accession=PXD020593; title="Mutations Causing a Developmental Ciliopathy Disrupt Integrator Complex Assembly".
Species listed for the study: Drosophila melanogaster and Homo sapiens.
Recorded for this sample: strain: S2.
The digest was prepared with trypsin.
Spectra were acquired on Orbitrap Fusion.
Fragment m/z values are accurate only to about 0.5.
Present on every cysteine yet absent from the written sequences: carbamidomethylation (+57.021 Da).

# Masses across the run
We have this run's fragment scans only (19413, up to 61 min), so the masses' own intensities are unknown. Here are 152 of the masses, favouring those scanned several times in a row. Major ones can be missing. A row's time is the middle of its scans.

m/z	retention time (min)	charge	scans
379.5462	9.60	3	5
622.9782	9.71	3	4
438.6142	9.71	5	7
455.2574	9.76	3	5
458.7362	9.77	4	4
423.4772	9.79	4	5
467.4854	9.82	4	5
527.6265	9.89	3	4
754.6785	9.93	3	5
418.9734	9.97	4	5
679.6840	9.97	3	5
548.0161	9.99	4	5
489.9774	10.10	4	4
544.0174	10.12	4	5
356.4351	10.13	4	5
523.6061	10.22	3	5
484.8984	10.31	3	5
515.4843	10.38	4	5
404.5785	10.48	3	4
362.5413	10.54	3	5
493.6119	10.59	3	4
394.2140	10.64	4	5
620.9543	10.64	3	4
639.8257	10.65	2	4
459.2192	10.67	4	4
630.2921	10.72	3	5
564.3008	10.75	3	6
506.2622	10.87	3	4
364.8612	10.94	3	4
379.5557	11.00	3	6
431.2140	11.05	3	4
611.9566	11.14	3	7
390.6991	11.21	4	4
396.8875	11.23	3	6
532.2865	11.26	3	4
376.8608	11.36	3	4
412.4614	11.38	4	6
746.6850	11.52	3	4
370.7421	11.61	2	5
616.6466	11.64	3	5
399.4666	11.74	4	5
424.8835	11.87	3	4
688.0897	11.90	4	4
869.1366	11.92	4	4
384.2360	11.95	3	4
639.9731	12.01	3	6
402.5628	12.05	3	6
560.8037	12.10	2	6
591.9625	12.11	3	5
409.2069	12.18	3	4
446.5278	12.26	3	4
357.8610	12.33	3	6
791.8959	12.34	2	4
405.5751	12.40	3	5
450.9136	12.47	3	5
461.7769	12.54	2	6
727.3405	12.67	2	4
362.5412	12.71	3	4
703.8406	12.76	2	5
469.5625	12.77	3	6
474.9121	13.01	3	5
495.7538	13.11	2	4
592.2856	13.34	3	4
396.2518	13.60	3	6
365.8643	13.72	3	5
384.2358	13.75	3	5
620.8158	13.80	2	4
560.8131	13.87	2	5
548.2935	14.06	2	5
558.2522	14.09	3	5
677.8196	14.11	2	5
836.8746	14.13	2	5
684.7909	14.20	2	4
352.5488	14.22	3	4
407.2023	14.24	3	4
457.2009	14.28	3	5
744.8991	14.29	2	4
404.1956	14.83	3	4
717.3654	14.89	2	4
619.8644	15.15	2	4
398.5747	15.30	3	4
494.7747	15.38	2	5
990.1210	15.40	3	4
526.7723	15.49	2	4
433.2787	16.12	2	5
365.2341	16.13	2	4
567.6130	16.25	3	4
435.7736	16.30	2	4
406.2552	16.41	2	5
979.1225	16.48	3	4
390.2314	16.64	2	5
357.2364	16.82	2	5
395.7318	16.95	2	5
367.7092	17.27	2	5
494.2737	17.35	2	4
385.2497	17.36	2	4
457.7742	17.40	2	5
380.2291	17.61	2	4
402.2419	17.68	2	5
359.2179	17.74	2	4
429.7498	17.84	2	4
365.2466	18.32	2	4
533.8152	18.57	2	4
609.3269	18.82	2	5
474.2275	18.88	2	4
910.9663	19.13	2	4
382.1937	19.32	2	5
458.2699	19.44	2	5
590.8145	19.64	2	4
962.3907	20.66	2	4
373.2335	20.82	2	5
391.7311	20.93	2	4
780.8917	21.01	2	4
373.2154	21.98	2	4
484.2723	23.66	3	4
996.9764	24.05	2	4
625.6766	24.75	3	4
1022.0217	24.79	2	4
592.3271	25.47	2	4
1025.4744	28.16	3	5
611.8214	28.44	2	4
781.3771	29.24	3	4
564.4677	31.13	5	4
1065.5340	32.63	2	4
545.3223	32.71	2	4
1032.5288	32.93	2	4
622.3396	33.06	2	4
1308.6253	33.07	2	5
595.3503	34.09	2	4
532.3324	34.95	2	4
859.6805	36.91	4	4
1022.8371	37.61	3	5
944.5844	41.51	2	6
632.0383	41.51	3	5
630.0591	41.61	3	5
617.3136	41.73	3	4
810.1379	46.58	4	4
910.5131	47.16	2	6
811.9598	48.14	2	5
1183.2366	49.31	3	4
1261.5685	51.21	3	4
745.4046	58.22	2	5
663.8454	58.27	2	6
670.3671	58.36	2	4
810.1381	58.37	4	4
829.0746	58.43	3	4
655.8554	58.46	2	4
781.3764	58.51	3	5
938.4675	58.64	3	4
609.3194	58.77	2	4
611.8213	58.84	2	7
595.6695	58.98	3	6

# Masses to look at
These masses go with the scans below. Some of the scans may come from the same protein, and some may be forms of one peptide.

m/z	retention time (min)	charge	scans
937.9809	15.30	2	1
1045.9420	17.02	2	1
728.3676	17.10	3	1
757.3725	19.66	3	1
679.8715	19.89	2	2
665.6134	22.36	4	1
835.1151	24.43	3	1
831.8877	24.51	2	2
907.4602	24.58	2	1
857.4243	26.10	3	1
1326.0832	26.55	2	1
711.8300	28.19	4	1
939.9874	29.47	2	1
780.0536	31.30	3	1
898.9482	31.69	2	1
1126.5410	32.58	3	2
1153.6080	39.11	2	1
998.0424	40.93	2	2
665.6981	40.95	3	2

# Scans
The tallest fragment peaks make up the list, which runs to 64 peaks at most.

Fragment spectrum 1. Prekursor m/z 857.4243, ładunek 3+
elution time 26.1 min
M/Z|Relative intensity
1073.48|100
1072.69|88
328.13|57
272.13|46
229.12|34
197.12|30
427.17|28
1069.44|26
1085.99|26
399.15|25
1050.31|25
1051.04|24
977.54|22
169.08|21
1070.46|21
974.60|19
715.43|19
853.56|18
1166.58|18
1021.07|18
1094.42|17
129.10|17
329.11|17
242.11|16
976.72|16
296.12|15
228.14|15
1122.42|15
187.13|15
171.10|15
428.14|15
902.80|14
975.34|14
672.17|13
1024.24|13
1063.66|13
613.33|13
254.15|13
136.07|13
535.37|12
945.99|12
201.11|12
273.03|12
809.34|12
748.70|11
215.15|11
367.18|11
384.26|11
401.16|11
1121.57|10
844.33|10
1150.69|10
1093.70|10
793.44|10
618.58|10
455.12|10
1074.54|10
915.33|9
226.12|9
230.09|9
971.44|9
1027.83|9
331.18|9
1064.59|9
Top candidate: VPMVPVGWSEMQCPQTTIKEPR (confidence 99%)
What each peak is: {"272.13": "y2", "401.16": "y3", "201.11": "y3(2+)", "1069.44": "y9", "535.37": "y9(2+)", "809.34": "y13(2+)", "945.99": "y15(2+)", "974.60": "y16(2+)", "1024.24": "y17(2+)", "1072.69": "y18(2+)", "197.12": "b2", "328.13": "b3", "427.17": "b4", "1085.99": "b19(2+)", "254.15": "y2-H2O", "169.08": "a2", "1070.46": "y9 iso1"}

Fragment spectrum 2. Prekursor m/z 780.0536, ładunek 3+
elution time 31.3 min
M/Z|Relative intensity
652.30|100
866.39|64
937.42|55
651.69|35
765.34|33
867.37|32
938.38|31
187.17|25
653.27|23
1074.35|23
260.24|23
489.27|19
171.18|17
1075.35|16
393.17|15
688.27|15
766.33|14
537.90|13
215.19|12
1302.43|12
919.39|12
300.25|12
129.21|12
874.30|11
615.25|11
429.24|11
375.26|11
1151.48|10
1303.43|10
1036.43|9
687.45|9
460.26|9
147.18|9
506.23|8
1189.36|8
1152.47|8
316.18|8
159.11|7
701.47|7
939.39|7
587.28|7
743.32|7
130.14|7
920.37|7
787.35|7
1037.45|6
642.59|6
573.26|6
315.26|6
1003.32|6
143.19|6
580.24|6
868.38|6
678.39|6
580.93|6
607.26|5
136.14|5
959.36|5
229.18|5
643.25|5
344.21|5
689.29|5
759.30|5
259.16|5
Top candidate: LGEEWKTDDIDVATLYNDLK (confidence 99%)
What each peak is: {"147.18": "y1", "260.24": "y2", "375.26": "y3", "489.27": "y4", "652.30": "y5", "765.34": "y6", "866.39": "y7", "937.42": "y8", "1036.43": "y9", "1151.48": "y10", "171.18": "b2", "300.25": "b3", "429.24": "b4", "215.19": "b4(2+)", "615.25": "b5", "743.32": "b6", "959.36": "b8", "1074.35": "b9", "537.90": "b9(2+)", "1302.43": "b11", "651.69": "b11(2+)", "701.47": "b12(2+)", "787.35": "b14(2+)", "129.21": "y1-H2O", "919.39": "y8-H2O", "143.19": "a2", "587.28": "a5", "136.14": "imm. Y", "159.11": "imm. W", "653.27": "y5 iso1", "766.33": "y6 iso1", "867.37": "y7 iso1", "938.38": "y8 iso1", "1037.45": "y9 iso1", "1075.35": "b9 iso1", "1152.47": "y10 iso1", "1303.43": "b11 iso1"}

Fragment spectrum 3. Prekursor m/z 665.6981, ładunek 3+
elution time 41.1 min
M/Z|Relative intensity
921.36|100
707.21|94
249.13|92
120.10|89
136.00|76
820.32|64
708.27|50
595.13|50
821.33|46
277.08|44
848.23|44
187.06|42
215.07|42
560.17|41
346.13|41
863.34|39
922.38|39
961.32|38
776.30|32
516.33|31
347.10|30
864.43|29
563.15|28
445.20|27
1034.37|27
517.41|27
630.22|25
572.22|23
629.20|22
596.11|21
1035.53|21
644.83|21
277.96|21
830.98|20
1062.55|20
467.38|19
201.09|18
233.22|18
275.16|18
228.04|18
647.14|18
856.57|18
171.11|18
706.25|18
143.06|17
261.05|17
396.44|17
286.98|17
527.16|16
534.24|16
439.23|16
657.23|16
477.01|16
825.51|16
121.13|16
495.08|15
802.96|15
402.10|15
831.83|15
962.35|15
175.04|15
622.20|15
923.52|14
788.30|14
Top candidate: YIASGAIDGIITIFDVAAGK (confidence 99%)
What each peak is: {"275.16": "y3", "346.13": "y4", "445.20": "y5", "560.17": "y6", "707.21": "y7", "820.32": "y8", "921.36": "y9", "1034.37": "y10", "277.08": "b2", "563.15": "b6", "848.23": "b9", "961.32": "b10", "644.83": "b13(2+)", "776.30": "b15(2+)", "825.51": "b16(2+)", "249.13": "a2", "120.10": "imm. F", "136.00": "imm. Y", "708.27": "y7 iso1", "922.38": "y9 iso1", "962.35": "b10 iso1", "1035.53": "y10 iso1"}

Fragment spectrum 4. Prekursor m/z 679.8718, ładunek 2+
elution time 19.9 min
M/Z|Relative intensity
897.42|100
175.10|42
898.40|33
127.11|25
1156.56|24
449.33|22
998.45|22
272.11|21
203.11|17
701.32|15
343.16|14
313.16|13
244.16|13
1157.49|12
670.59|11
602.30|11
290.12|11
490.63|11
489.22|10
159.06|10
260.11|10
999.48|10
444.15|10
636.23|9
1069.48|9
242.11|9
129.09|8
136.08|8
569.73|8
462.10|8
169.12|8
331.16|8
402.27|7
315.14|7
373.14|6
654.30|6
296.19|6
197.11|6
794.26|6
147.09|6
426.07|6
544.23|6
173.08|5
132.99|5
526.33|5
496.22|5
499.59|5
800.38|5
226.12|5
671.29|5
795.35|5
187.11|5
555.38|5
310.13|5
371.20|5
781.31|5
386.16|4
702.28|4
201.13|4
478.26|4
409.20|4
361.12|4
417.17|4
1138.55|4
Top candidate: AMSATPVVLSSAPK (confidence 99%)
What each peak is: {"147.09": "y1", "244.16": "y2", "315.14": "y3", "402.27": "y4", "489.22": "y5", "602.30": "y6", "701.32": "y7", "800.38": "y8", "897.42": "y9", "449.33": "y9(2+)", "998.45": "y10", "1069.48": "y11", "1156.56": "y12", "203.11": "b2", "290.12": "b3", "361.12": "b4", "462.10": "b5", "129.09": "y1-H2O", "226.12": "y2-H2O", "1138.55": "y12-H2O", "569.73": "y12-H2O(2+)", "272.11": "b3-H2O", "343.16": "b4-H2O", "444.15": "b5-H2O", "175.10": "a2", "670.59": "precursor-H2O(2+)", "702.28": "y7 iso1", "898.40": "y9 iso1", "999.48": "y10 iso1", "1157.49": "y12 iso1"}

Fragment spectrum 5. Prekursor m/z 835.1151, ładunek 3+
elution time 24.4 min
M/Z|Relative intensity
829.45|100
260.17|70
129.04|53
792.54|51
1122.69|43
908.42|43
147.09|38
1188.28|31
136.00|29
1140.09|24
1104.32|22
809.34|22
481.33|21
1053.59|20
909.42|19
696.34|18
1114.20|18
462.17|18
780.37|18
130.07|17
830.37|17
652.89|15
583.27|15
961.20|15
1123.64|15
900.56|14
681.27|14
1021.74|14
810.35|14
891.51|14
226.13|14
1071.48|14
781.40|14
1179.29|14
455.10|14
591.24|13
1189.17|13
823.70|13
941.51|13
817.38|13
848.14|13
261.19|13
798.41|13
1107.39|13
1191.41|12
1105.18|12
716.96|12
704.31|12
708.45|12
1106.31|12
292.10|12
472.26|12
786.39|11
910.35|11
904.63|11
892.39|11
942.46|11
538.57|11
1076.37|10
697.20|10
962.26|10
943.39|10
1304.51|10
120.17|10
Top candidate: KPATGQLLVYQLDDKEIESDLK (confidence 99%)
What each peak is: {"147.09": "y1", "260.17": "y2", "462.17": "y4", "591.24": "y5", "704.31": "y6", "481.33": "y8(2+)", "1076.37": "y9", "1191.41": "y10", "1304.51": "y11", "652.89": "y11(2+)", "716.96": "y12(2+)", "798.41": "y13(2+)", "848.14": "y14(2+)", "904.63": "y15(2+)", "961.20": "y16(2+)", "1104.32": "y19(2+)", "1140.09": "y20(2+)", "1188.28": "y21(2+)", "792.54": "y21(3+)", "226.13": "b2", "455.10": "b5", "583.27": "b6", "292.10": "b6(2+)", "696.34": "b7", "809.34": "b8", "908.42": "b9", "1071.48": "b10", "900.56": "b16(2+)", "1021.74": "b18(2+)", "1122.69": "b20(2+)", "129.04": "y1-H2O", "891.51": "b9-NH3 or b16-H2O(2+)", "1053.59": "y18(2+) or b10-H2O", "1179.29": "b21(2+) or y21-H2O(2+)", "136.00": "imm. Y", "697.20": "b7 iso1", "810.35": "b8 iso1", "909.42": "b9 iso1"}

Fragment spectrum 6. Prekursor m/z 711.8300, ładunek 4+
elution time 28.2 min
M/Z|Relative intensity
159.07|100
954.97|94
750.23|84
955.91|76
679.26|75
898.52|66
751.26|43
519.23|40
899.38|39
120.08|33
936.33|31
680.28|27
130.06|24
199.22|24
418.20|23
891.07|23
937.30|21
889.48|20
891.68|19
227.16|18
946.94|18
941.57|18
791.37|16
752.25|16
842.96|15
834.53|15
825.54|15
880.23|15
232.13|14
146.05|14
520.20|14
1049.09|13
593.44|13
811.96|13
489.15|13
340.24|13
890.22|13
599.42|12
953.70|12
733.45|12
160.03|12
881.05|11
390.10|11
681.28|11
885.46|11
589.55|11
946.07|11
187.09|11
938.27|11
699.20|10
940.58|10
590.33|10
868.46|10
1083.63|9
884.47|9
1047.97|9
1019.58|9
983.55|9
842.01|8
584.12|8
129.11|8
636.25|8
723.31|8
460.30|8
Top candidate: [Acetyl]-MFSVLHKEENAHDSQLWACTWGR (confidence 99%)
What each peak is: {"232.13": "y2", "418.20": "y3", "519.23": "y4", "679.26": "y5", "340.24": "y5(2+)", "750.23": "y6", "936.33": "y7", "885.46": "b7", "733.45": "b12(2+)", "834.53": "b14(2+)", "898.52": "b15(2+)", "954.97": "b16(2+)", "1047.97": "b17(2+)", "1083.63": "b18(2+)", "390.10": "b3-H2O", "489.15": "b4-H2O", "889.48": "b15-H2O(2+)", "946.07": "b16-H2O(2+)", "146.05": "a1", "891.07": "y22(3+) or b22(3+)", "120.08": "imm. F", "159.07": "imm. W", "520.20": "y4 iso1", "680.28": "y5 iso1", "751.26": "y6 iso1", "937.30": "y7 iso1"}

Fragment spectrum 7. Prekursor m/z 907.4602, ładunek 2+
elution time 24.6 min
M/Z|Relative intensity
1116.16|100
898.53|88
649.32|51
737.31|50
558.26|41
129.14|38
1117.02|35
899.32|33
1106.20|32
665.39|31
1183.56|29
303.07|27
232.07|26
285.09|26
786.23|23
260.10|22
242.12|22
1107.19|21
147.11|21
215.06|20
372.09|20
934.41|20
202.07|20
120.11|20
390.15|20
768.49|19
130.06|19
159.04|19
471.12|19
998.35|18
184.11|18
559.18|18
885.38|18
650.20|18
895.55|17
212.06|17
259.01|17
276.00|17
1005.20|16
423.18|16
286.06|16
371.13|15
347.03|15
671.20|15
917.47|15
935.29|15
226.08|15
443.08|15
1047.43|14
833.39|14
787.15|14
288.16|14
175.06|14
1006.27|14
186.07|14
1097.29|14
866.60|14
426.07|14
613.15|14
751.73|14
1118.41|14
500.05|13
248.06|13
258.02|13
Top candidate: QMEELGQLVHPEYLK (confidence 99%)
What each peak is: {"147.11": "y1", "423.18": "y3", "649.32": "y5", "786.23": "y6", "885.38": "y7", "1183.56": "y10", "129.14": "y1-H2O", "371.13": "b3-H2O", "372.09": "b3-NH3", "613.15": "b5-H2O", "671.20": "b6-NH3", "232.07": "a2", "242.12": "y2-H2O or b2-H2O", "260.10": "b2 or y2", "500.05": "b4-H2O or y8(2+)", "898.53": "precursor-H2O(2+)", "650.20": "y5 iso1", "787.15": "y6 iso1"}

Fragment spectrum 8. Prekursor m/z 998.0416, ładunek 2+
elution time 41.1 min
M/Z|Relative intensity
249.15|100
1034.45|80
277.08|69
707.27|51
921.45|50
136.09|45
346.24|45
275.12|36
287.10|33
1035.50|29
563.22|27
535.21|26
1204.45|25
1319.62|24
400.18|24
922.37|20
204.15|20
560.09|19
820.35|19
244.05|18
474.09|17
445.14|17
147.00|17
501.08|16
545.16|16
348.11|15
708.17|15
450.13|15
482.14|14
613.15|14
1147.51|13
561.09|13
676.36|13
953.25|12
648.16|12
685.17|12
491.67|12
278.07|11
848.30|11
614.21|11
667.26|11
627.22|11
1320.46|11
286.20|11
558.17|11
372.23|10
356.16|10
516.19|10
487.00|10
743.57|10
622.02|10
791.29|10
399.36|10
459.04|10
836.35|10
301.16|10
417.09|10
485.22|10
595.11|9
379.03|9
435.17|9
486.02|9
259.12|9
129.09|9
The same neutral mass as scan 3, at another charge and at about the same time. Recurring here: that scan's y3, y4, y5, y6, y7, y8, y9 and y10.
Top candidate: YIASGAIDGIITIFDVAAGK (confidence 99%)
What each peak is: {"147.00": "y1", "204.15": "y2", "275.12": "y3", "346.24": "y4", "445.14": "y5", "560.09": "y6", "707.27": "y7", "820.35": "y8", "921.45": "y9", "1034.45": "y10", "1147.51": "y11", "1204.45": "y12", "1319.62": "y13", "277.08": "b2", "348.11": "b3", "435.17": "b4", "563.22": "b6", "676.36": "b7", "791.29": "b8", "848.30": "b9", "259.12": "b2-H2O", "417.09": "b4-H2O", "474.09": "b5-H2O", "545.16": "b6-H2O", "249.15": "a2", "535.21": "a6", "708.17": "y7 iso1", "922.37": "y9 iso1", "1035.50": "y10 iso1", "1320.46": "y13 iso1"}

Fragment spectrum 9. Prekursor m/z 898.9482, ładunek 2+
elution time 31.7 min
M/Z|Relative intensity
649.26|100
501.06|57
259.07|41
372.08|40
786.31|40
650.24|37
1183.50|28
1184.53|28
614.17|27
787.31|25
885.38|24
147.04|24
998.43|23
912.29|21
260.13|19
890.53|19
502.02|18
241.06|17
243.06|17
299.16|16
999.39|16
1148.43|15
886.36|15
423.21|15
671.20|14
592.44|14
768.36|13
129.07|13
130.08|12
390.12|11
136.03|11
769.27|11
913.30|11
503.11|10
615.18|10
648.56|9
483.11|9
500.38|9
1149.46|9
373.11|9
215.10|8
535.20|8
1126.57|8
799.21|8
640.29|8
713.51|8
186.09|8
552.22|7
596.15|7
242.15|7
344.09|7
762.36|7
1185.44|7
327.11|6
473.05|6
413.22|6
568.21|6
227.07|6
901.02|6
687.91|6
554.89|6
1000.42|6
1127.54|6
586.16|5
Against scan 7, this peptide measures about 17.02 Da lighter. Recurring here: that scan's y1, y3, y5, y6, y7 and y10.
Top candidate: [Gln->pyro-Glu]-QMEELGQLVHPEYLK (confidence 99%)
What each peak is: {"147.04": "y1", "260.13": "y2", "423.21": "y3", "552.22": "y4", "649.26": "y5", "786.31": "y6", "885.38": "y7", "998.43": "y8", "1126.57": "y9", "1183.50": "y10", "592.44": "y10(2+)", "713.51": "y12(2+)", "372.08": "b3", "501.06": "b4", "614.17": "b5", "671.20": "b6", "799.21": "b7", "912.29": "b8", "1148.43": "b10", "687.91": "b12(2+)", "129.07": "y1-H2O", "535.20": "y4-NH3", "768.36": "y6-H2O", "554.89": "y9-H2O(2+)", "483.11": "b4-H2O", "596.15": "b5-H2O", "215.10": "a2", "344.09": "a3", "473.05": "a4", "586.16": "a5", "243.06": "b2 or y2-NH3", "136.03": "imm. Y", "373.11": "b3 iso1", "502.02": "b4 iso1", "615.18": "b5 iso1", "650.24": "y5 iso1", "787.31": "y6 iso1", "886.36": "y7 iso1", "913.30": "b8 iso1", "999.39": "y8 iso1", "1127.54": "y9 iso1", "1149.46": "b10 iso1"}

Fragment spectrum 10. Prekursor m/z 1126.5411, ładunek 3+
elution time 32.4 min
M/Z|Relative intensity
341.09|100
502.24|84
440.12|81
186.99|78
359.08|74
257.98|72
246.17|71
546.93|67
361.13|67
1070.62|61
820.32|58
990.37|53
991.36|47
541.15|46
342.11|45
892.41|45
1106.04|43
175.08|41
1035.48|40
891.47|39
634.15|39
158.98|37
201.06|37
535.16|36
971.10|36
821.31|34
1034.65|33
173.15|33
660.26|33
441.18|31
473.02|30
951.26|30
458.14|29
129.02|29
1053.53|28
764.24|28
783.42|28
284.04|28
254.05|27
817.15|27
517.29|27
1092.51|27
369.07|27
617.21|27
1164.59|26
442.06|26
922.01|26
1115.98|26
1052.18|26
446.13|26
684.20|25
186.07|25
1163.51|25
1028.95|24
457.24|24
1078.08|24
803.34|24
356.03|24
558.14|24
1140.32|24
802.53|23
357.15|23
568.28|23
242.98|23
Top candidate: GHALGVVSVAVSSDGQTIASSSLDSTMCLWDAR (confidence 99%)
What each peak is: {"175.08": "y1", "246.17": "y2", "361.13": "y3", "546.93": "y4", "660.26": "y5", "820.32": "y6", "951.26": "y7", "1052.18": "y8", "684.20": "y11(2+)", "535.16": "b6", "634.15": "b7", "891.47": "b10", "446.13": "b10(2+)", "990.37": "b11", "1164.59": "b13", "783.42": "b17(2+)", "1163.51": "b25(2+)", "517.29": "b6-H2O", "1053.53": "b23-H2O(2+)", "803.34": "y6-NH3 or b9-NH3", "158.98": "imm. W", "821.31": "y6 iso1"}

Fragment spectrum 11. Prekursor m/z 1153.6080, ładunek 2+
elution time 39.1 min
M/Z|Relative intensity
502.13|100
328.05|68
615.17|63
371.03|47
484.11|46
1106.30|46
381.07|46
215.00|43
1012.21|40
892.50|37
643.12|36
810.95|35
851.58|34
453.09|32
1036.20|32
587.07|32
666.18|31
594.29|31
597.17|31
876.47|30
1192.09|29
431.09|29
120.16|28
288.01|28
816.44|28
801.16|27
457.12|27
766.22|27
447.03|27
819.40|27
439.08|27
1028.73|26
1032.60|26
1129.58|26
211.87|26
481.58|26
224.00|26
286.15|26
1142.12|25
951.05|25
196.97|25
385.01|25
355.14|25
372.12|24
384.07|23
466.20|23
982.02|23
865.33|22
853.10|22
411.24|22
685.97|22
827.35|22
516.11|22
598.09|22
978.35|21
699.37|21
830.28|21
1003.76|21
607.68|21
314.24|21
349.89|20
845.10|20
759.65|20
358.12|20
Top candidate: TADTLLPTTLDADIVTAVNSFK (confidence 90%)
What each peak is: {"381.07": "y3", "594.29": "y5", "766.22": "y7", "865.33": "y8", "978.35": "y9", "288.01": "b3", "502.13": "b5", "615.17": "b6", "371.03": "b4-H2O", "484.11": "b5-H2O", "597.17": "b6-H2O"}

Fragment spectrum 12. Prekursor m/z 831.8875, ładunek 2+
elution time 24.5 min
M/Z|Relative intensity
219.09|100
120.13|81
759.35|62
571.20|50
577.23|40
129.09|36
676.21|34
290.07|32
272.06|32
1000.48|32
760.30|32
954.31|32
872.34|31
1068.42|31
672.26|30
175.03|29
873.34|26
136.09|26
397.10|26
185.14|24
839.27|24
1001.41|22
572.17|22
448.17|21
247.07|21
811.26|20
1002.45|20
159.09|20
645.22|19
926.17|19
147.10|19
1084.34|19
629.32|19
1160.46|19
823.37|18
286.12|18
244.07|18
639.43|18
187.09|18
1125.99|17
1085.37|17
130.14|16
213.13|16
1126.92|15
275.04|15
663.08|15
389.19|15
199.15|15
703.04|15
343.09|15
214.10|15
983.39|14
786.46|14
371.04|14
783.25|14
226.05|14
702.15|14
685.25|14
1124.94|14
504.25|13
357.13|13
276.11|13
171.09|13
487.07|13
Top candidate: ECVNCGAISTPLWR (confidence 99%)
What each peak is: {"175.03": "y1", "571.20": "y4", "672.26": "y5", "759.35": "y6", "872.34": "y7", "1000.48": "y9", "1160.46": "y10", "290.07": "b2", "389.19": "b3", "663.08": "b5", "343.09": "y2-H2O", "272.06": "b2-H2O", "371.04": "b3-H2O", "645.22": "b5-H2O", "702.15": "b6-H2O", "159.09": "imm. W", "572.17": "y4 iso1", "760.30": "y6 iso1", "1001.41": "y9 iso1"}

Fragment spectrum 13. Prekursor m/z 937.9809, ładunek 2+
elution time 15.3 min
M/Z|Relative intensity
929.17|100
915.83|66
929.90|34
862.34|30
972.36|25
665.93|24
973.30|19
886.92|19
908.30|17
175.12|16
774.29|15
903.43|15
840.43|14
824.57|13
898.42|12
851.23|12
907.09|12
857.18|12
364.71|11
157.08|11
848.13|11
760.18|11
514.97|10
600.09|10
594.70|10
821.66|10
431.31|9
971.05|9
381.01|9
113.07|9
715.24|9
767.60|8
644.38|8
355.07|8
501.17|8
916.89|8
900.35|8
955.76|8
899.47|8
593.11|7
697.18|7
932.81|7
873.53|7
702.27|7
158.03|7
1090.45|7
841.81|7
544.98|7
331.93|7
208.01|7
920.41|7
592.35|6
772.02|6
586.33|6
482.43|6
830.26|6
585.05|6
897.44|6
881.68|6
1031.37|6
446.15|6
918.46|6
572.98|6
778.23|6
Top candidate: RPTASATTADETQVLTGR (confidence 90%)
What each peak is: {"175.12": "y1", "446.15": "y4", "774.29": "y7", "903.43": "y8", "355.07": "b3", "857.18": "b9", "972.36": "b10", "665.93": "b13(2+)", "715.24": "b14(2+)", "157.08": "y1-H2O", "840.43": "b9-NH3", "929.17": "precursor-H2O(2+)", "929.90": "precursor-NH3(2+)", "973.30": "b10 iso1"}

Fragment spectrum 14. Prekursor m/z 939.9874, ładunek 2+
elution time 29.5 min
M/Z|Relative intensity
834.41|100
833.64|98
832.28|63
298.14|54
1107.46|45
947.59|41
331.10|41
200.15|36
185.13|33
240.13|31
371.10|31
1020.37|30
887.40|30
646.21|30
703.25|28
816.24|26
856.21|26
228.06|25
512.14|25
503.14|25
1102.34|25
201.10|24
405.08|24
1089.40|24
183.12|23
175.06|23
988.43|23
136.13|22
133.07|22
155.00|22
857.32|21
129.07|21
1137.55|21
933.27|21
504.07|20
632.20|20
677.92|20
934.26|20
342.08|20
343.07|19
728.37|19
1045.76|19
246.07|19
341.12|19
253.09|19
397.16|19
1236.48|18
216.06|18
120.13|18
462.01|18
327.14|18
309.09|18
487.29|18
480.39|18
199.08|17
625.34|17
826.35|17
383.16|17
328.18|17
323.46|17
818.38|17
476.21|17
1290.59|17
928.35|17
Top candidate: LALLTMESSTPLTTNMR (confidence 99%)
What each peak is: {"175.06": "y1", "832.28": "y7", "933.27": "y8", "1020.37": "y9", "1107.46": "y10", "1236.48": "y11", "185.13": "b2", "298.14": "b3", "512.14": "b5", "503.14": "y4-H2O", "1089.40": "y10-H2O", "625.34": "b6-H2O", "928.35": "b9-H2O", "383.16": "a4"}

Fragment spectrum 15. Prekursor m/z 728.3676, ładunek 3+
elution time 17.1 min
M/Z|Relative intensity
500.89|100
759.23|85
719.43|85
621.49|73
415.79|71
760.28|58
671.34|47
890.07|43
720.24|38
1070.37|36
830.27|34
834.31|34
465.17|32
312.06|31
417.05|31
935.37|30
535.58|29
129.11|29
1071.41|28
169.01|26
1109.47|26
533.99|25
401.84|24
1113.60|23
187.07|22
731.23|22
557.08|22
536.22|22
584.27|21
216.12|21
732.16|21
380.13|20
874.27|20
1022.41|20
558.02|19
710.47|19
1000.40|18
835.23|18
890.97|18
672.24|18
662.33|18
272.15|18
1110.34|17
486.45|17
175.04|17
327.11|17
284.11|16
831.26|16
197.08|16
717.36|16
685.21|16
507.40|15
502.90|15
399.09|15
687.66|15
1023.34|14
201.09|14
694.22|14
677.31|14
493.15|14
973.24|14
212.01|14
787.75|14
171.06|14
Top candidate: NVQHVDHVALPVDPNAGSASR (confidence 90%)
What each peak is: {"175.04": "y1", "662.33": "y7", "759.23": "y8", "380.13": "y8(2+)", "874.27": "y9", "973.24": "y10", "1070.37": "y11", "535.58": "y11(2+)", "677.31": "y14(2+)", "830.27": "b7", "415.79": "b7(2+)", "465.17": "b8(2+)", "1000.40": "b9", "500.89": "b9(2+)", "1113.60": "b10", "557.08": "b10(2+)", "831.26": "b7 iso1", "1071.41": "y11 iso1"}

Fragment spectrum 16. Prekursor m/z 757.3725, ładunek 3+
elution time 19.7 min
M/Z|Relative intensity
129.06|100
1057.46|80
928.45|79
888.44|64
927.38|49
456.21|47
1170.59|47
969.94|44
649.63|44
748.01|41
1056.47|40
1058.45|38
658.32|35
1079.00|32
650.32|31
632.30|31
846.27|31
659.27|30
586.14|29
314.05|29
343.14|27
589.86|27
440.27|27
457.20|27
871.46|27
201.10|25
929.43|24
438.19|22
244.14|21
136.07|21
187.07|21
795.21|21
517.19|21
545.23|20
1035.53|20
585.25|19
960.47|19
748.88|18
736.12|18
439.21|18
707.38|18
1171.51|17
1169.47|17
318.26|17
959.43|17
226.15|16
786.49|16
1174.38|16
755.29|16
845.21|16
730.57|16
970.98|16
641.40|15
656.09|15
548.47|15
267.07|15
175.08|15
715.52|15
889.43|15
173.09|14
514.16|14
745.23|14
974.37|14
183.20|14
Top candidate: ISMYSVETGKAEQTLDAQNGK (confidence 99%)
What each peak is: {"318.26": "y3", "517.19": "y5", "632.30": "y6", "745.23": "y7", "846.27": "y8", "974.37": "y9", "1174.38": "y11", "845.21": "y16(2+)", "888.44": "y17(2+)", "969.94": "y18(2+)", "1035.53": "y19(2+)", "1079.00": "y20(2+)", "201.10": "b2", "129.06": "y1-H2O", "187.07": "y2-NH3", "183.20": "b2-H2O", "173.09": "a2", "136.07": "imm. Y"}

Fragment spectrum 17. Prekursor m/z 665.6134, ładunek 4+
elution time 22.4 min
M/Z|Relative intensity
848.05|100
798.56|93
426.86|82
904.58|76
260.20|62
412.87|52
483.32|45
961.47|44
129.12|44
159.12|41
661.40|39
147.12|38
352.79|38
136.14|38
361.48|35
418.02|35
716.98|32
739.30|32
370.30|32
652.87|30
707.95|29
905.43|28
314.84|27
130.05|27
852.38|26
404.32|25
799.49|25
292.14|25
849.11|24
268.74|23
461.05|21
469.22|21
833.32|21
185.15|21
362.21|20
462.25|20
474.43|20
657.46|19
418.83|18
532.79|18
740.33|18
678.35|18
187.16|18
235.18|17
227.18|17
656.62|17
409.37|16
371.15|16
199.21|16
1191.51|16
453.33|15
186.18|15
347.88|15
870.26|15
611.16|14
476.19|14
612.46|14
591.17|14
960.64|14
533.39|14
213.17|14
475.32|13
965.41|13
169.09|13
Relative to scan 5, this peptide measures about 156.10 Da heavier. The peaks in common include that scan's y1, y2, y5, y10, y12(2+), y13(2+), y14(2+) and y15(2+). Shifted by that mass, divided by the ion's charge: that scan's b5 to 611.16 (b6 here), b6 to 739.30 (b7 here), b6(2+) to 370.30 (b7(2+) here), b7 to 852.38 (b8 here), b8 to 965.41 (b9 here).
Top candidate: RKPATGQLLVYQLDDKEIESDLK (confidence 99%)
What each peak is: {"147.12": "y1", "260.20": "y2", "591.17": "y5", "352.79": "y6(2+)", "833.32": "y7", "961.47": "y8", "1191.51": "y10", "716.98": "y12(2+)", "798.56": "y13(2+)", "848.05": "y14(2+)", "904.58": "y15(2+)", "453.33": "b4", "227.18": "b4(2+)", "611.16": "b6", "739.30": "b7", "370.30": "b7(2+)", "852.38": "b8", "426.86": "b8(2+)", "965.41": "b9", "483.32": "b9(2+)", "678.35": "b12(2+)", "707.95": "y12-H2O(2+)", "129.12": "a1 or y1-H2O", "532.79": "b10(2+) or y13(3+)", "652.87": "y11(2+) or b17(3+)", "661.40": "precursor-H2O(4+)", "136.14": "imm. Y", "740.33": "b7 iso1"}

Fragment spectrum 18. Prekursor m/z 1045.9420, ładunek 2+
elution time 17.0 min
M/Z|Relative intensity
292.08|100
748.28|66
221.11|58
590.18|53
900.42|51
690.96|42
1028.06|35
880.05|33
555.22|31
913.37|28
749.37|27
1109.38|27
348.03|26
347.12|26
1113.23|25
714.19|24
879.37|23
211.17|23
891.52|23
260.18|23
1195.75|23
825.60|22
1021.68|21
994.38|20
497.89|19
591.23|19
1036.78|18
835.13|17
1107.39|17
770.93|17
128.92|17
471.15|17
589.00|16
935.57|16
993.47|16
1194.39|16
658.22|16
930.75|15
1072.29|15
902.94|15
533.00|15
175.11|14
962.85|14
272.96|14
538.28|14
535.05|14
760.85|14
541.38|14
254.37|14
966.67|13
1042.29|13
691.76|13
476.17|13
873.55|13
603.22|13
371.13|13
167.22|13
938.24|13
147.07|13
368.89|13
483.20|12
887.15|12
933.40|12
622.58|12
Top candidate: YGAMN[Deamidated]GTSNSNNMGTNSELK (confidence 95%)
What each peak is: {"147.07": "y1", "260.18": "y2", "476.17": "y4", "590.18": "y5", "748.28": "y7", "993.47": "y9", "1107.39": "y10", "900.42": "y17(2+)", "221.11": "b2", "292.08": "b3", "538.28": "b5", "371.13": "y3-H2O", "879.37": "y8 or b9-H2O", "1194.39": "y11 or b12-H2O", "1036.78": "precursor-H2O(2+)", "591.23": "y5 iso1", "749.37": "y7 iso1"}

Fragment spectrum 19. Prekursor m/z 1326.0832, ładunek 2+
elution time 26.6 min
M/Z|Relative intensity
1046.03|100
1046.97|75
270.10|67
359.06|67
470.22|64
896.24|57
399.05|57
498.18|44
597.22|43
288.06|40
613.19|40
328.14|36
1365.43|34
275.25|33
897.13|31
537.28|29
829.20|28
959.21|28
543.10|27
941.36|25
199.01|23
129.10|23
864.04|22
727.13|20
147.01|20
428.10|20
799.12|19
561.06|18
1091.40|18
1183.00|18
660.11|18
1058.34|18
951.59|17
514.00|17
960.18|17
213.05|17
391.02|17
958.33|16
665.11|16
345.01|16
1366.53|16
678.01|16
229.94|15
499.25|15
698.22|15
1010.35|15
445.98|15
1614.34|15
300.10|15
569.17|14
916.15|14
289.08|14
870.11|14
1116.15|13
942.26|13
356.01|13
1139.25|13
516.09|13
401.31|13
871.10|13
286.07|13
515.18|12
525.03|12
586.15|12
Top candidate: DTAASDPDDAVVEPEENPFDFDKK (confidence 99%)
What each peak is: {"147.01": "y1", "275.25": "y2", "537.28": "y4", "799.12": "y6", "896.24": "y7", "1010.35": "y8", "1365.43": "y11", "1046.03": "y18(2+)", "288.06": "b3", "359.06": "b4", "445.98": "b5", "561.06": "b6", "959.21": "b10", "1058.34": "b11", "129.10": "y1-H2O", "199.01": "b2-H2O", "270.10": "b3-H2O", "428.10": "b5-H2O", "543.10": "b6-H2O", "870.11": "b9-H2O", "941.36": "b10-H2O", "1139.25": "y9 or b12-H2O", "897.13": "y7 iso1", "942.26": "b10-H2O iso1", "960.18": "b10 iso1", "1366.53": "y11 iso1"}

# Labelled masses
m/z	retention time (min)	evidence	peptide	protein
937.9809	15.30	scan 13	RPTASATTADETQVLTGR	AT29009p (Q32KC5)
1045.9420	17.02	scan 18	YGAMN[Deamidated]GTSNSNNMGTNSELK	RE74901p (Q8MS11)
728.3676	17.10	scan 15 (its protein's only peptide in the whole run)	NVQHVDHVALPVDPNAGSASR	Cdk2 (rests on one peptide)
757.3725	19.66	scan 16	ISMYSVETGKAEQTLDAQNGK	Ski8
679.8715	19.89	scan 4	AMSATPVVLSSAPK	RNA-binding protein 42 (Q9VND7)
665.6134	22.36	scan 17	RKPATGQLLVYQLDDKEIESDLK	RE74901p (Q8MS11)
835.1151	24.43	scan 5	KPATGQLLVYQLDDKEIESDLK	RE74901p (Q8MS11)
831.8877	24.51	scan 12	ECVNCGAISTPLWR	srp (or a close relative)
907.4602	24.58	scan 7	QMEELGQLVHPEYLK	RE74901p (Q8MS11)
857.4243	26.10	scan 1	VPMVPVGWSEMQCPQTTIKEPR	Csl4
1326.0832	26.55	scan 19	DTAASDPDDAVVEPEENPFDFDKK	Ski8
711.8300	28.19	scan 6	[Acetyl]-MFSVLHKEENAHDSQLWACTWGR	Ski8
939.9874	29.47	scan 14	LALLTMESSTPLTTNMR	AT29009p (Q32KC5)
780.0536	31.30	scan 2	LGEEWKTDDIDVATLYNDLK	blanks
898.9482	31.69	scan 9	[Gln->pyro-Glu]-QMEELGQLVHPEYLK	RE74901p (Q8MS11)
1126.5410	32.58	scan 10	GHALGVVSVAVSSDGQTIASSSLDSTMCLWDAR	Ski8
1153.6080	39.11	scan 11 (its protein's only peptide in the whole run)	TADTLLPTTLDADIVTAVNSFK	yem (rests on one peptide)
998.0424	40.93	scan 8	YIASGAIDGIITIFDVAAGK	Ski8
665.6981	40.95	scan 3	YIASGAIDGIITIFDVAAGK	Ski8

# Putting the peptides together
- Scans 3, 6, 8, 10, 16 and 19: 5 peptides of Uncharacterized protein (Ski8, Q9XZ19). These scans cover residues 1-47, 83-115, 151-171 and 184-203 of its 331 residues.
- Scans 5, 7, 9, 17 and 18: 4 peptides of RE74901p (CG14220, Q8MS11). These scans cover residues 42-61, 75-89 and 192-214 of its 327 residues.
- Scans 13 and 14: 2 peptides of AT29009p (CG9028, Q32KC5). These scans cover residues 208-225 and 252-268 of its 891 residues.